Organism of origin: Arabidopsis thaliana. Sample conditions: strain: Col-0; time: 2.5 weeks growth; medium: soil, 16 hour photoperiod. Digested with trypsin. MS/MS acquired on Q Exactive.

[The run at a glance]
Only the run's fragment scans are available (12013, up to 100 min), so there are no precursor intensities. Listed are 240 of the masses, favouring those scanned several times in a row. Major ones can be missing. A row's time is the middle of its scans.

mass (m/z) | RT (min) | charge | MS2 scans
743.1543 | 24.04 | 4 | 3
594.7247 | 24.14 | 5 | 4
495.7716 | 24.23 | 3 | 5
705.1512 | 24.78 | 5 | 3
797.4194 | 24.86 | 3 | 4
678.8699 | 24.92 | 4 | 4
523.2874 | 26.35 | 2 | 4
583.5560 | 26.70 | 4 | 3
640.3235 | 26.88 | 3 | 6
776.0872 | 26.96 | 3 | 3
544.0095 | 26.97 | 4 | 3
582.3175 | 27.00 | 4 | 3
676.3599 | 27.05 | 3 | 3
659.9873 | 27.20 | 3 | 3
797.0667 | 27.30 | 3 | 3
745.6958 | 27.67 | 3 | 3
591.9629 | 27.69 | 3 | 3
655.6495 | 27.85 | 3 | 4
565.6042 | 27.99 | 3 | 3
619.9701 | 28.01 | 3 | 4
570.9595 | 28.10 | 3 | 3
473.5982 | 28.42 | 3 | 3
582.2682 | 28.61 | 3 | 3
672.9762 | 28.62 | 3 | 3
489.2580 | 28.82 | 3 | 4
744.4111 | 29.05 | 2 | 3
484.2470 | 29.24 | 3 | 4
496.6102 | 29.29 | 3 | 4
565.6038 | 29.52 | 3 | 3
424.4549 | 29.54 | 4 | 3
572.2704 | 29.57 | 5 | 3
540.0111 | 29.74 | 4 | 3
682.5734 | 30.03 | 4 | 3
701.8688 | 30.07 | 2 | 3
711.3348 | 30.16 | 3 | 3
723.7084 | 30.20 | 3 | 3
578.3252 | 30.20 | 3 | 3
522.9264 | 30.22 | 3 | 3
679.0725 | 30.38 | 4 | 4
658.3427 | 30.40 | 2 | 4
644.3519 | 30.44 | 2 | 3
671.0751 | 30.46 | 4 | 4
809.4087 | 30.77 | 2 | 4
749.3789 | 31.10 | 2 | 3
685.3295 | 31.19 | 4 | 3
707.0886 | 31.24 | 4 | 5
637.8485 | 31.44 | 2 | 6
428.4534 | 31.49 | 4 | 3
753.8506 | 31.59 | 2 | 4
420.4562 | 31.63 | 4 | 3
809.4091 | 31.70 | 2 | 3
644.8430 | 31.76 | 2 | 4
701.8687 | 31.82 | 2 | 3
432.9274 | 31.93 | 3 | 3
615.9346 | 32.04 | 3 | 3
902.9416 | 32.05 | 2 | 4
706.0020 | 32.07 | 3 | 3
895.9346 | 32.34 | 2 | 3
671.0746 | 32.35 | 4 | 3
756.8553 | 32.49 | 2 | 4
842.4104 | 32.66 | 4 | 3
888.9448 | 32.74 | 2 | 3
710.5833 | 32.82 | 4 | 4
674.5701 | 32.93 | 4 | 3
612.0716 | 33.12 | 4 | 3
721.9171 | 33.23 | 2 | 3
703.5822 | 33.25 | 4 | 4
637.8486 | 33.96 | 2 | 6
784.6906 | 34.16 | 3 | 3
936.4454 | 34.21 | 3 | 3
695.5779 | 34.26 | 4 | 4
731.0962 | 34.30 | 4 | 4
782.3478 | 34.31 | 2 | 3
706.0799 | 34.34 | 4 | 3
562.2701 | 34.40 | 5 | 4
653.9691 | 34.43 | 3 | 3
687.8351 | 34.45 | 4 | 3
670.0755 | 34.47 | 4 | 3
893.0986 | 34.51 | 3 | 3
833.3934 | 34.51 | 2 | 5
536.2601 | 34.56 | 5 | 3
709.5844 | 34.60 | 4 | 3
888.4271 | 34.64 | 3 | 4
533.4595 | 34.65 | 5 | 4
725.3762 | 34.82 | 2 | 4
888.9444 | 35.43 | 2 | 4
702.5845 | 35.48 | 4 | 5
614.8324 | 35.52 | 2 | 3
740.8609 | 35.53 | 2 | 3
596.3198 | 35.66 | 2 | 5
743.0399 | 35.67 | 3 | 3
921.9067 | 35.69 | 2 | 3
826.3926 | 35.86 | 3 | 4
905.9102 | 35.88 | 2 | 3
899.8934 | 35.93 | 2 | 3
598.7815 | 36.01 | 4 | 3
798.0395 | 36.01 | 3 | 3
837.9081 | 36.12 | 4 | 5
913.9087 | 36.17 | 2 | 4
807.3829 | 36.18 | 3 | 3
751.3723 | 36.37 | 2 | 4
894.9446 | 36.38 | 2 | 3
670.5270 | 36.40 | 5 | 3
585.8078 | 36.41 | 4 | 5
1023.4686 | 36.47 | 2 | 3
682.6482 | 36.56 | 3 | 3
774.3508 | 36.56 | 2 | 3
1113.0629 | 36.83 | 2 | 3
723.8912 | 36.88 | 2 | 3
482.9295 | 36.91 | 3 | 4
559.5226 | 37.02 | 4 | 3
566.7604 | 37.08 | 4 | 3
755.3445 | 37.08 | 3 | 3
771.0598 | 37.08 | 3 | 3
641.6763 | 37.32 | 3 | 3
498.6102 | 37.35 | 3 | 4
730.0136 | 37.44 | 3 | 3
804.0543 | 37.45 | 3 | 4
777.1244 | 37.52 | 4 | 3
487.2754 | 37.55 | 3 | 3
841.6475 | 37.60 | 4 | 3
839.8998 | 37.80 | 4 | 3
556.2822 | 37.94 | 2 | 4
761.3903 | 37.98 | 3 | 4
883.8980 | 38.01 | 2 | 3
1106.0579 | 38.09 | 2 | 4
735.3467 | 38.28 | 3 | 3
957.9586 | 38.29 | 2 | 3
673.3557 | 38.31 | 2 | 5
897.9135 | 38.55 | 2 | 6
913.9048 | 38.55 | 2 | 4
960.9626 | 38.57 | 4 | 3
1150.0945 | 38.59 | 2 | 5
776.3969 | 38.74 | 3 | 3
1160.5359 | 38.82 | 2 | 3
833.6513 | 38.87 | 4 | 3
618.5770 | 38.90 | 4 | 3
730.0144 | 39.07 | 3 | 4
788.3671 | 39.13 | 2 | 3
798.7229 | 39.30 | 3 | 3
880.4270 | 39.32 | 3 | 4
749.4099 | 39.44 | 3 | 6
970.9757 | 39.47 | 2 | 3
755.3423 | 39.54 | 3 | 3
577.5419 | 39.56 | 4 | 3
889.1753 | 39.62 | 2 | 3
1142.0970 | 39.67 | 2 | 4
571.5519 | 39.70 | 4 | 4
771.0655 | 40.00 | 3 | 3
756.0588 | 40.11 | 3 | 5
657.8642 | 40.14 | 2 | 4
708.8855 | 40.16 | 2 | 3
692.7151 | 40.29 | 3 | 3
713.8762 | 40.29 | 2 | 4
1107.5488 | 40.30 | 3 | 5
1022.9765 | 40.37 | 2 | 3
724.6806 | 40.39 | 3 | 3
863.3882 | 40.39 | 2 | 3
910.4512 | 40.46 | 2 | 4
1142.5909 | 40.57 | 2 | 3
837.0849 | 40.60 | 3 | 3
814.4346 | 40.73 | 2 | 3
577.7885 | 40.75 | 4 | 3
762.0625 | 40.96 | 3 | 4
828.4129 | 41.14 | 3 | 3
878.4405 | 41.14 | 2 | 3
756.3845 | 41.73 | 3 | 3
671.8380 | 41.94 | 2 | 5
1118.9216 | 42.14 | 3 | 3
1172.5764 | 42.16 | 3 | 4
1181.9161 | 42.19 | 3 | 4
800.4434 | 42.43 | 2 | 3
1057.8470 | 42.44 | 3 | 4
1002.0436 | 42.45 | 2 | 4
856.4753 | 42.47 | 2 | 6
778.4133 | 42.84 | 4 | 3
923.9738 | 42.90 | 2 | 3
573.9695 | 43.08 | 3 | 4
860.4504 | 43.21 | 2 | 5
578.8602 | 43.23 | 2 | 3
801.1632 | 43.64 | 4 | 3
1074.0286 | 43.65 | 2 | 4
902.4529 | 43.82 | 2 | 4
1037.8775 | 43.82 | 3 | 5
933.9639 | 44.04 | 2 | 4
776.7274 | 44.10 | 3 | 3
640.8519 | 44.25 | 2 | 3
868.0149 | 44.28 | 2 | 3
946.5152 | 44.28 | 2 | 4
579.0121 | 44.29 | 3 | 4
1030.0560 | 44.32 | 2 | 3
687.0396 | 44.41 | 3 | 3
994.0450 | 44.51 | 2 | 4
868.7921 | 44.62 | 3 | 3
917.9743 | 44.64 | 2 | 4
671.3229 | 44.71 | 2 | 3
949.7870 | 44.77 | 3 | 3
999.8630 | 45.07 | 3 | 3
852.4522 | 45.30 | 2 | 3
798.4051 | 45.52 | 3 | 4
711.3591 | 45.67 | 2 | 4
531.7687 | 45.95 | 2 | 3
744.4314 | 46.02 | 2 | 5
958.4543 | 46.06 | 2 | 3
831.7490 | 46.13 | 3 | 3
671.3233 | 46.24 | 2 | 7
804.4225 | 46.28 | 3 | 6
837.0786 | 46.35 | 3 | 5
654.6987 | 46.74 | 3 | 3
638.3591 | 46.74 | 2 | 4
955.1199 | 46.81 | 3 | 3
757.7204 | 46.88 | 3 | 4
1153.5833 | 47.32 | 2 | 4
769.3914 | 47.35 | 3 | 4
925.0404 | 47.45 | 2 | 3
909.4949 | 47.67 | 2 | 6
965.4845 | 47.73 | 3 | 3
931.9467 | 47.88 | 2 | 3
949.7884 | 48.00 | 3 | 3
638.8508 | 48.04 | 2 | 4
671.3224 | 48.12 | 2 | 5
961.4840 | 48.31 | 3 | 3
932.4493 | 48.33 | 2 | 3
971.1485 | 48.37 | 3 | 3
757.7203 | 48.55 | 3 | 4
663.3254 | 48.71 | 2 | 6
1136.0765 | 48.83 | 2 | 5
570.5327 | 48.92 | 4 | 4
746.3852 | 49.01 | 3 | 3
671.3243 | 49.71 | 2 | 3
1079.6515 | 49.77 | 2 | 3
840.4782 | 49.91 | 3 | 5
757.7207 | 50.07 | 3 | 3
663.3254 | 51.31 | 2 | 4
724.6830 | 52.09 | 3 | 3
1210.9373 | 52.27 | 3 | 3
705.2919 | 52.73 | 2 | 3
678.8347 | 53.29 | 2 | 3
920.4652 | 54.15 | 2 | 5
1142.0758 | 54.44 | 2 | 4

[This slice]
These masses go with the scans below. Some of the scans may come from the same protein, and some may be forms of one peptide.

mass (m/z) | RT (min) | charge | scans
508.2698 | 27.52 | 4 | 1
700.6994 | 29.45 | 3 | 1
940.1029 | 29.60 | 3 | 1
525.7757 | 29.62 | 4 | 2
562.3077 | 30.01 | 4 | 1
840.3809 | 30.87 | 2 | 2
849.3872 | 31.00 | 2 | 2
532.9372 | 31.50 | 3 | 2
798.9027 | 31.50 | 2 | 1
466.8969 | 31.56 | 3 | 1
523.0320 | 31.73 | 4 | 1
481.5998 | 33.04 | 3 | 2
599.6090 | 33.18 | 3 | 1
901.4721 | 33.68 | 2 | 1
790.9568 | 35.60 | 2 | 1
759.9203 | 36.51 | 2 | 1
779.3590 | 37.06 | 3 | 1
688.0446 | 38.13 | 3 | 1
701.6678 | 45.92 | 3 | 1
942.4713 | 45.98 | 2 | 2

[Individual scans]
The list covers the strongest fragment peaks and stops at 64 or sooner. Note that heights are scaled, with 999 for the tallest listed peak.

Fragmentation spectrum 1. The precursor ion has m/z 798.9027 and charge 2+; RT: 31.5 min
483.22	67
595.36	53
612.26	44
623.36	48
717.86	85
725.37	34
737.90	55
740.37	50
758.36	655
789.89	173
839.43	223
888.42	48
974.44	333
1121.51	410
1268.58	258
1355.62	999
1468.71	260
Fragment ions:
ion	m/z
y6	758.36
y8	974.44
y9	1121.51
y10	1268.58
y11	1355.62
y12	1468.71
b5	623.36
b7	839.43
y6-H2O	740.37
a5	595.36
precursor-H2O(2+)	789.89
int(EPQQ)	483.22
Best hit: KLSFFSEPQQEEK, 99%

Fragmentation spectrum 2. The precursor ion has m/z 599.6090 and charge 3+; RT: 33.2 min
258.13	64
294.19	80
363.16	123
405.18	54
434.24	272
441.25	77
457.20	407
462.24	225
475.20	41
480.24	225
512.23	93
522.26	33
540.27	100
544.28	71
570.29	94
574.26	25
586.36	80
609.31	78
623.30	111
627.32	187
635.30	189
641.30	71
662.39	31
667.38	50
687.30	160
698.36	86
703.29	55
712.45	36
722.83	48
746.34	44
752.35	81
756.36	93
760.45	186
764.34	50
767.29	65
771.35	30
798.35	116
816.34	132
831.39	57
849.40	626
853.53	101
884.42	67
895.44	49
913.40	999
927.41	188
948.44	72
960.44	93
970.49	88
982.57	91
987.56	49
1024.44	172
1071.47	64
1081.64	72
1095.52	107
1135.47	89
Fragment ions:
ion	m/z
y4	540.27
y5	687.30
y6	816.34
y7	913.40
y7(2+)	457.20
b5	480.24
b6	627.32
b7	756.36
b8	884.42
y4-H2O	522.26
y6-CH4SO	752.35
y7-CH4SO	849.40
y8-NH3	1024.44
y8-H2O(2+)	512.23
b4-H2O	363.16
b5-H2O	462.24
b6-H2O	609.31
int(FEQ)	405.18
int(PPVF)	441.25
int(PPVFE)	570.29
int(PPVFEQ)	698.36
Best hit: EGPPVFEQPEM[+15.9949]TYEK, 99%

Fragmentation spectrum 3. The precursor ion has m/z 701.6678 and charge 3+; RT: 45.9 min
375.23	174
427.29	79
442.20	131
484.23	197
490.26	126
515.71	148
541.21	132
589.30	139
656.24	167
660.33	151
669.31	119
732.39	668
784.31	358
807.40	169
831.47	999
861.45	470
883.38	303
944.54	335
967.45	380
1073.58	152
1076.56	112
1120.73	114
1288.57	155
Fragment ions:
ion	m/z
y3	375.23
y4	490.26
y6	732.39
y7	831.47
y8	944.54
y9	1073.58
b4	541.21
b5	656.24
b6	784.31
b7	883.38
Best hit: M[+31.9898]MFVDQVM[+15.9949]ELVELDSLR, 65%; or MM[+31.9898]FVDQVM[+15.9949]ELVELDSLR, 20%

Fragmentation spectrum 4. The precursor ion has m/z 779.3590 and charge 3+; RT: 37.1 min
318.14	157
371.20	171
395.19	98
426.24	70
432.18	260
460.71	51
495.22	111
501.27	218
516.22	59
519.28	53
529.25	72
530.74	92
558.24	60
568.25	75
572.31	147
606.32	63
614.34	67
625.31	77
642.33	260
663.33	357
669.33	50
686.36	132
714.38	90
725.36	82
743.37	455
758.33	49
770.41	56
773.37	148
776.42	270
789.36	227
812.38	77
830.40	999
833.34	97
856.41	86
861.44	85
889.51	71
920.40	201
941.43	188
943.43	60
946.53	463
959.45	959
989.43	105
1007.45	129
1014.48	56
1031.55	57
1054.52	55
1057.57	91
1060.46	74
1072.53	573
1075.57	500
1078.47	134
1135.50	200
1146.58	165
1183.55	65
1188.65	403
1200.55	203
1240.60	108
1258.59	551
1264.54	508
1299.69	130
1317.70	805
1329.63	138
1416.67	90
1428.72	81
Fragment ions:
ion	m/z
y5	501.27
y6	572.31
y7	686.36
y8	743.37
y9	830.40
y10	959.45
y11	1072.53
y13	1258.59
y14	1329.63
y15	1416.67
b5	529.25
b6	642.33
b7	789.36
b8	920.40
b9	1007.45
b10	1078.47
b11	1135.50
b12	1264.54
y8-H2O	725.36
y10-H2O	941.43
y11-H2O	1054.52
y12-H2O	1183.55
y13-H2O	1240.60
b6-NH3	625.31
b8-CH4SO	856.41
b9-H2O	989.43
b10-CH4SO	1014.48
b10-H2O	1060.46
a6	614.34
Best hit: M[+15.9949]GINPIM[+15.9949]MSAGELESGNAGEPAK, 60%; or M[+15.9949]GINPIMM[+15.9949]SAGELESGNAGEPAK, 40%

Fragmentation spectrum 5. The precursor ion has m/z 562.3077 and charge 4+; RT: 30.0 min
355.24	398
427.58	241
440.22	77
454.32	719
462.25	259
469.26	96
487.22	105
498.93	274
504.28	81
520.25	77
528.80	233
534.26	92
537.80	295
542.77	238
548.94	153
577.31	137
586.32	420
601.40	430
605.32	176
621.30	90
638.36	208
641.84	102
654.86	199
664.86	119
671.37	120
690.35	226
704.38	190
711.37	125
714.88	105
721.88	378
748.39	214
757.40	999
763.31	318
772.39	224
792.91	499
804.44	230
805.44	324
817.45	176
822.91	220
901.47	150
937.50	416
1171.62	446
Fragment ions:
ion	m/z
y5	638.36
y8	937.50
y8(2+)	469.26
y10	1171.62
y12(2+)	714.88
y13(2+)	772.39
y14(2+)	822.91
y14(3+)	548.94
b3	355.24
b7	817.45
b9(2+)	537.80
b10(2+)	586.32
b11(2+)	654.86
b13(3+)	498.93
b14(2+)	804.44
y10-H2O(2+)	577.31
y11-H2O(2+)	641.84
b9-H2O(2+)	528.80
Best hit: RVVVFTDKEPHGEIYTNLK at M+1, 99%

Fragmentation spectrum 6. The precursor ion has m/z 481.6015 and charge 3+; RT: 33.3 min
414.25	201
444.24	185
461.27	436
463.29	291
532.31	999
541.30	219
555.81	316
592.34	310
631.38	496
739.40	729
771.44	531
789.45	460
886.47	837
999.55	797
Fragment ions:
ion	m/z
y4	463.29
y5	592.34
y6	739.40
y7	886.47
y8	999.55
b4	444.24
y9-NH3(2+)	555.81
Best hit: ITTQLFFESTKK, 90%
Apparently also in the isolation window: LVAEAGIGTVASGVAK/3 at m/z 481.61, with y5 461.27, y6 532.31, b6 541.30, y7 631.38, y9 789.45

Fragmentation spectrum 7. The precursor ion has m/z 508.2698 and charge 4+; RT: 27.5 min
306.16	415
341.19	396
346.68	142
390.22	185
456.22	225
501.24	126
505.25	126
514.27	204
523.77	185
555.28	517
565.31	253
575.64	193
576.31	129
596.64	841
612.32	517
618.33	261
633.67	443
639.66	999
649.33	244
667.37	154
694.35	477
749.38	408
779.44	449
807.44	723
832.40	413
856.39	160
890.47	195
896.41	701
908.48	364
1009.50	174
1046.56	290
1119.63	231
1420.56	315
Fragment ions:
ion	m/z
y4	456.22
y5	555.28
y7	749.38
y8	896.41
y9	1009.50
y9(2+)	505.25
y11(2+)	612.32
y16(3+)	596.64
y17(3+)	639.66
b5(2+)	306.16
b7	807.44
y8-CH4SO	832.40
a7	779.44
Best hit: LEDRPPVITIM[+15.9949]GHVDHGK, 95%

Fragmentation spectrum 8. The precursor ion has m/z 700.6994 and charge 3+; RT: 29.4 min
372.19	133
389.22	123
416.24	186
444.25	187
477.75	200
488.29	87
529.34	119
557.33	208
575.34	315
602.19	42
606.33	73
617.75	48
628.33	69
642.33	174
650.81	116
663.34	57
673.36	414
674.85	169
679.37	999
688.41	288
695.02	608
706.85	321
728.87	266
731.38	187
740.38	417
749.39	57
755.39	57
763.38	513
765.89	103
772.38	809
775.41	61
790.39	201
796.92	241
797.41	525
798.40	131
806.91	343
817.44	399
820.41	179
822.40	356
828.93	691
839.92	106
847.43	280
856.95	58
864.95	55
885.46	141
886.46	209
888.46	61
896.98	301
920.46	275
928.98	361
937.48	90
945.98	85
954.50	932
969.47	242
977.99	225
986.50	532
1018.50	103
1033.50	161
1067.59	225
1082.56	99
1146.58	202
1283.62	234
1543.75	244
Fragment ions:
ion	m/z
y4	488.29
y6	688.41
y7	817.44
y8	954.50
y8(2+)	477.75
y9	1067.59
y12(2+)	728.87
y13	1543.75
y13(2+)	772.38
y14(2+)	828.93
y15(2+)	885.46
y16(2+)	928.98
y17(2+)	986.50
b4	444.25
b5	557.33
b8	886.46
b9	1033.50
b10	1146.58
b11	1283.62
b11(2+)	642.33
b12(2+)	706.85
b13(2+)	763.38
b14(2+)	806.91
b16(2+)	920.46
y3-NH3	372.19
y8-NH3	937.48
y11-NH3(2+)	663.34
y14-CH4SO(2+)	796.92
y14-NH3(2+)	820.41
y16-CH4SO(2+)	896.98
y17-NH3(2+)	977.99
b7-H2O	740.38
b14-NH3(2+)	798.40
b15-H2O(2+)	847.43
a5	529.34
precursor-CH4SO(3+)	679.37
precursor-NH3(3+)	695.02
Best hit: KDSIISNQM[+15.9949]IHELSVQNK, 99%

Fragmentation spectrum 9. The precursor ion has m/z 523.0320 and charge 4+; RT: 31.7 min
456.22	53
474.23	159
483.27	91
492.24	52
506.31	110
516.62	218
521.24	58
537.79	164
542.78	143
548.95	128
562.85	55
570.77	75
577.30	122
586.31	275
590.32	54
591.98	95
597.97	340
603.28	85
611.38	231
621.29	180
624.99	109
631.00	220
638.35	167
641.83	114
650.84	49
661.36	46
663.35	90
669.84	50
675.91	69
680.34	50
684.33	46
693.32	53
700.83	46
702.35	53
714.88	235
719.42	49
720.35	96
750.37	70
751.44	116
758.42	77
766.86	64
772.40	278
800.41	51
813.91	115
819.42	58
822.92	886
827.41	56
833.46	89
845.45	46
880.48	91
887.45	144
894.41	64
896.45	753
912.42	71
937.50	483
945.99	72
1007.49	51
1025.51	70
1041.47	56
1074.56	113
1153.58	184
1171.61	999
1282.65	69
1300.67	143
Fragment ions:
ion	m/z
y5	638.35
y6	751.44
y7	880.48
y8	937.50
y9	1074.56
y9(2+)	537.79
y10	1171.61
y10(2+)	586.31
y11	1300.67
y11(2+)	650.84
y12(2+)	714.88
y13(2+)	772.40
y14(2+)	822.92
y14(3+)	548.95
y15(2+)	896.45
y15(3+)	597.97
y16(2+)	945.99
y16(3+)	631.00
b6	661.36
b12(2+)	669.84
y10-H2O(2+)	577.30
y11-H2O	1282.65
y11-H2O(2+)	641.83
y14-H2O(2+)	813.91
y15-H2O(2+)	887.45
Best hit: VVVFTDKEPHGEIYTNLK, 99%

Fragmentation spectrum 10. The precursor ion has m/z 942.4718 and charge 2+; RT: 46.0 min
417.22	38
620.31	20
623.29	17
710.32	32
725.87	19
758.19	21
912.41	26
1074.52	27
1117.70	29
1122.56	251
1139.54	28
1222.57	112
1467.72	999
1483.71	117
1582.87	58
Fragment ions:
ion	m/z
y8	912.41
y10	1122.56
y13	1467.72
b4	417.22
Best hit: GM[+15.9949]VLPFTPLAMSFDDVK, 90%

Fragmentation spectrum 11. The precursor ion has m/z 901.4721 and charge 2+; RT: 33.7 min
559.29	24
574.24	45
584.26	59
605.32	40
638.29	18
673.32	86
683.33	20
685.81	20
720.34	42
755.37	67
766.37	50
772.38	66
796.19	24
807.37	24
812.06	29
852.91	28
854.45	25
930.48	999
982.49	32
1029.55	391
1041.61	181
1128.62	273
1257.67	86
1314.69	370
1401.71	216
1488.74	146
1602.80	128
Fragment ions:
ion	m/z
y5	605.32
y6	720.34
y8	930.48
y9	1029.55
y10	1128.62
y11	1257.67
y12	1314.69
y13	1401.71
y14	1488.74
y15	1602.80
b7	673.32
b8	772.38
b8-NH3	755.37
int(PLDEE)	584.26
Best hit: VVNSSGEVVPLDEESIK at M+1, 90%

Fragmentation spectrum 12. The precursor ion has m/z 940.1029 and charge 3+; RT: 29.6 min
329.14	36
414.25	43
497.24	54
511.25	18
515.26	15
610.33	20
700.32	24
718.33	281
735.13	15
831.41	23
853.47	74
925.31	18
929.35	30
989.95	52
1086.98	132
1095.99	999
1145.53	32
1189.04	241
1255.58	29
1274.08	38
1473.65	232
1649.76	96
Fragment ions:
ion	m/z
y6	718.33
y7	831.41
y15	1649.76
y18(2+)	989.95
y20(2+)	1095.99
y21(2+)	1145.53
y22(2+)	1189.04
y24(2+)	1274.08
b4	329.14
y6-H2O	700.32
y20-H2O(2+)	1086.98
b6-H2O	511.25
b7-H2O	610.33
Best hit: AAEGISVPDNSQGQSDKDTSIPETDEK, 90%

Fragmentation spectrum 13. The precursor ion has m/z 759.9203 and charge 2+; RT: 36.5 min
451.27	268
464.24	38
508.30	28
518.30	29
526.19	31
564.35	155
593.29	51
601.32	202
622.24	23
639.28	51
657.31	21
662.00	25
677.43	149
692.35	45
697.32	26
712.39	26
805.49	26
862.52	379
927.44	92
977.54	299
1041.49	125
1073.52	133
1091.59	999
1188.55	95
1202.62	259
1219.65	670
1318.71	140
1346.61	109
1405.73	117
Fragment ions:
ion	m/z
y3	451.27
y4	564.35
y5	677.43
y6	805.49
y7	862.52
y8	977.54
y9	1091.59
y10	1219.65
y11	1318.71
y12	1405.73
b6	657.31
y10-NH3	1202.62
y10-H2O(2+)	601.32
b7-NH3	697.32
Best hit: LSVQNDGQLIIYR, 99%

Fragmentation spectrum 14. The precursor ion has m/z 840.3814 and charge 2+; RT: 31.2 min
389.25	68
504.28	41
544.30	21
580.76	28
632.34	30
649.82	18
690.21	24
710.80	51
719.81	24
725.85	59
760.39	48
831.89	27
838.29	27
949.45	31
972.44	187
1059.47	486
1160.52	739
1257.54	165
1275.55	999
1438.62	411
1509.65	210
Fragment ions:
ion	m/z
y3	389.25
y4	504.28
y5	632.34
y6	760.39
y8	972.44
y9	1059.47
y10	1160.52
y10(2+)	580.76
y11	1275.55
y12	1438.62
y12(2+)	719.81
y13	1509.65
y11-H2O	1257.54
y12-H2O(2+)	710.80
Best hit: GLAYDTSD[-18.0106]DQQDITR, 45%; or GLAYDTSDD[-18.0106]QQDITR, 45%

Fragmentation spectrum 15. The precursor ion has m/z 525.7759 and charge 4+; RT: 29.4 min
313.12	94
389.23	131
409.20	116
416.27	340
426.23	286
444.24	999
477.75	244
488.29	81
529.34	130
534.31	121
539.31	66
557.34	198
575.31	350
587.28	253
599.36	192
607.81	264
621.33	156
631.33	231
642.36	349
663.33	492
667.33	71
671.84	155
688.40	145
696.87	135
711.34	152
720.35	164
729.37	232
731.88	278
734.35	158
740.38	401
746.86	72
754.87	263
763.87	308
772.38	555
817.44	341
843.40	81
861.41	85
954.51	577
Same neutral mass as scan 8, at another charge and at about the same time. Recurring here: scan 8's b5, y4, y6, y7, y8, y8(2+) and y13(2+).
Fragment ions:
ion	m/z
y4	488.29
y5	575.31
y6	688.40
y7	817.44
y8	954.51
y8(2+)	477.75
y10(2+)	607.81
y11(2+)	671.84
y13(2+)	772.38
b4	444.24
b5	557.34
y11-NH3(2+)	663.33
y12-NH3(2+)	720.35
y13-NH3(2+)	763.87
b4-H2O	426.23
b5-H2O	539.31
b7-H2O	740.38
b13-NH3(2+)	754.87
Best hit: KDSIISNQM[+15.9949]IHELSVQNK, 99%

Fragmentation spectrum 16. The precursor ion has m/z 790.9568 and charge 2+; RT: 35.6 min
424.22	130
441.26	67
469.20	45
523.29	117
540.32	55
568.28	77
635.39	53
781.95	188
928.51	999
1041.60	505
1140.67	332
Fragment ions:
ion	m/z
y8	928.51
y9	1041.60
y10	1140.67
b5	540.32
b4-NH3	424.22
b5-NH3	523.29
b6-H2O	635.39
precursor-H2O(2+)	781.95
int(PQEN)	469.20
Best hit: QALQVLPQENVTLK, 60%; or something unlisted, 40%

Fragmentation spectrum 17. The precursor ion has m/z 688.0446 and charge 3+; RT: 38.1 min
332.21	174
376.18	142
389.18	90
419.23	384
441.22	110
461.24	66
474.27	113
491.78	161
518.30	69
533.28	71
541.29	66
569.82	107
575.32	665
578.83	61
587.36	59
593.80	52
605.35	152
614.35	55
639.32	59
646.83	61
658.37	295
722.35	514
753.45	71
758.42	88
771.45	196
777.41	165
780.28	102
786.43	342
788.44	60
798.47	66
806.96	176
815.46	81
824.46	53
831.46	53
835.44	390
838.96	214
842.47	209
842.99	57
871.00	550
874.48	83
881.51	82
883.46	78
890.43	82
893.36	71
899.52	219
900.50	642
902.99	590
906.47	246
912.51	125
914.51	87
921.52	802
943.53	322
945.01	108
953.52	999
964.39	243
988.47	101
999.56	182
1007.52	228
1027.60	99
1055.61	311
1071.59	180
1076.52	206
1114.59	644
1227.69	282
Fragment ions:
ion	m/z
y6	518.30
y7	575.32
y8	722.35
y9	835.44
y10	906.47
y11	1007.52
y17(2+)	838.96
y18(2+)	874.48
y19(2+)	902.99
y20(2+)	953.52
b8	786.43
b11	1055.61
b12(2+)	578.83
b13	1227.69
b13(2+)	614.35
y10-CH4SO	842.47
y11-CH4SO	943.53
y17-CH4SO(2+)	806.96
y19-CH4SO(2+)	871.00
y20-CH4SO(2+)	921.52
y20-NH3(2+)	945.01
b12-H2O(2+)	569.82
b13-H2O(2+)	605.35
Best hit: GVTGAFRPGVLTALM[+15.9949]GVSGAGK, 99%

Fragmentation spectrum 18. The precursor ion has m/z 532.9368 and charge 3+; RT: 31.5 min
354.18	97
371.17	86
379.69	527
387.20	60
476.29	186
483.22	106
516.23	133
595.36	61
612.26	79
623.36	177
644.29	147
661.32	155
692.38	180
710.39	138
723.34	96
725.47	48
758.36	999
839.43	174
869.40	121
Same neutral mass as scan 1, in a different charge state and at about the same time. The peaks in common include that scan's b5, b7 and y6.
Fragment ions:
ion	m/z
y5	661.32
y6	758.36
y6(2+)	379.69
b4	476.29
b5	623.36
b6	710.39
b7	839.43
y4-NH3	516.23
y5-NH3	644.29
y6-NH3(2+)	371.17
y7-H2O	869.40
b6-H2O	692.38
a5	595.36
int(PQQ)	354.18
Best hit: KLSFFSEPQQEEK, 90%

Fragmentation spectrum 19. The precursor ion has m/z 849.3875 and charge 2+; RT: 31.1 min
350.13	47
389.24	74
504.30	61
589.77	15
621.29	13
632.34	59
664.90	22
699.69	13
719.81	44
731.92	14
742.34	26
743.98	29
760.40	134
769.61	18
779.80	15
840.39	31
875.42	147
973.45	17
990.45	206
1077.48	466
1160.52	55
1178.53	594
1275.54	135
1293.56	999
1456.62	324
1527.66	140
Fragment ions:
ion	m/z
y5	632.34
y6	760.40
y7	875.42
y8	990.45
y9	1077.48
y10	1178.53
y10(2+)	589.77
y11	1293.56
y12	1456.62
y13	1527.66
b6	621.29
y10-H2O	1160.52
y11-H2O	1275.54
y12-H2O(2+)	719.81
Best hit: GLAYDTSDDQQDITR, 99%

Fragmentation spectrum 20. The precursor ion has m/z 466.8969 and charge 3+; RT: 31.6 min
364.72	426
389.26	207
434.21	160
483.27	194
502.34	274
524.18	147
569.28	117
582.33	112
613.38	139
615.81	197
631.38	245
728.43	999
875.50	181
Fragment ions:
ion	m/z
y3	389.26
y4	502.34
y5	631.38
y6	728.43
y6(2+)	364.72
y7	875.50
y9(2+)	569.28
b4	524.18
y5-H2O	613.38
int(PEINK)	582.33
Best hit: NFM[+15.9949]DFPEINKK, 99%

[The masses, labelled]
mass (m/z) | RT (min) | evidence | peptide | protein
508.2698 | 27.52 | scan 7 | LEDRPPVITIM[+15.9949]GHVDHGK | At1g17220
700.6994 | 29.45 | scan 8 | KDSIISNQM[+15.9949]IHELSVQNK | TIC214
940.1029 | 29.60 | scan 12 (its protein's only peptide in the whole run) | AAEGISVPDNSQGQSDKDTSIPETDEK | hypothetical protein (A0A7G2E7Z7) (rests on one peptide)
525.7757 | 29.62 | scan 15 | KDSIISNQM[+15.9949]IHELSVQNK | TIC214
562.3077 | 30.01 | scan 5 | RVVVFTDKEPHGEIYTNLK at M+1 | TIC214
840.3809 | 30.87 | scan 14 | GLAYDTSD[-18.0106]DQQDITR (site uncertain) | RCA
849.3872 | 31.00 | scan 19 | GLAYDTSDDQQDITR | RCA
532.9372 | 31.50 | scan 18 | KLSFFSEPQQEEK | TIC214
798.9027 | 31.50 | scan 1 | KLSFFSEPQQEEK | TIC214
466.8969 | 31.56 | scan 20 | NFM[+15.9949]DFPEINKK | TIC214
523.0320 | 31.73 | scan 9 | VVVFTDKEPHGEIYTNLK | TIC214
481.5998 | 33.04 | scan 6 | ITTQLFFESTKK | TIC214
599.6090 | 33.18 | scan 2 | EGPPVFEQPEM[+15.9949]TYEK | RCA
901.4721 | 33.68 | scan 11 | VVNSSGEVVPLDEESIK at M+1 | -
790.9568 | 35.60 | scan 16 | QALQVLPQENVTLK (uncertain) | At1g17220, if the peptide is right
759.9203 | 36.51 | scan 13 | LSVQNDGQLIIYR | TIC214
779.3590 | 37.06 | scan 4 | M[+15.9949]GINPIM[+15.9949]MSAGELESGNAGEPAK (site uncertain) | RCA
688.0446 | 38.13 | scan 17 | GVTGAFRPGVLTALM[+15.9949]GVSGAGK | ABCG36
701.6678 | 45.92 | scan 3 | M[+31.9898]MFVDQVM[+15.9949]ELVELDSLR (site uncertain) | ABCG36
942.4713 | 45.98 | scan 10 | GM[+15.9949]VLPFTPLAMSFDDVK | ABCG36 (or a close relative)

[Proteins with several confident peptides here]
- Scans 1, 5, 6, 8, 9, 13, 15, 18 and 20: 7 peptides of Protein TIC 214 (TIC214, P56785). These scans cover residues 552-564, 593-603, 639-657, 982-999, 1097-1108 and 1617-1629 of its 1786 residues.
- Scans 2, 4, 14 and 19: 3 peptides of Ribulose bisphosphate carboxylase/oxygenase activase, chloroplastic (RCA, P10896). These scans cover residues 73-87, 182-204 and 378-392 of its 474 residues.
- Scans 3, 10 and 17: 3 peptides of ABC transporter G family member 36 (ABCG36, Q9XIE2). These scans cover residues 857-873, 897-918 and 991-1007 of its 1469 residues. 1 of the peptides could also come from a close relative.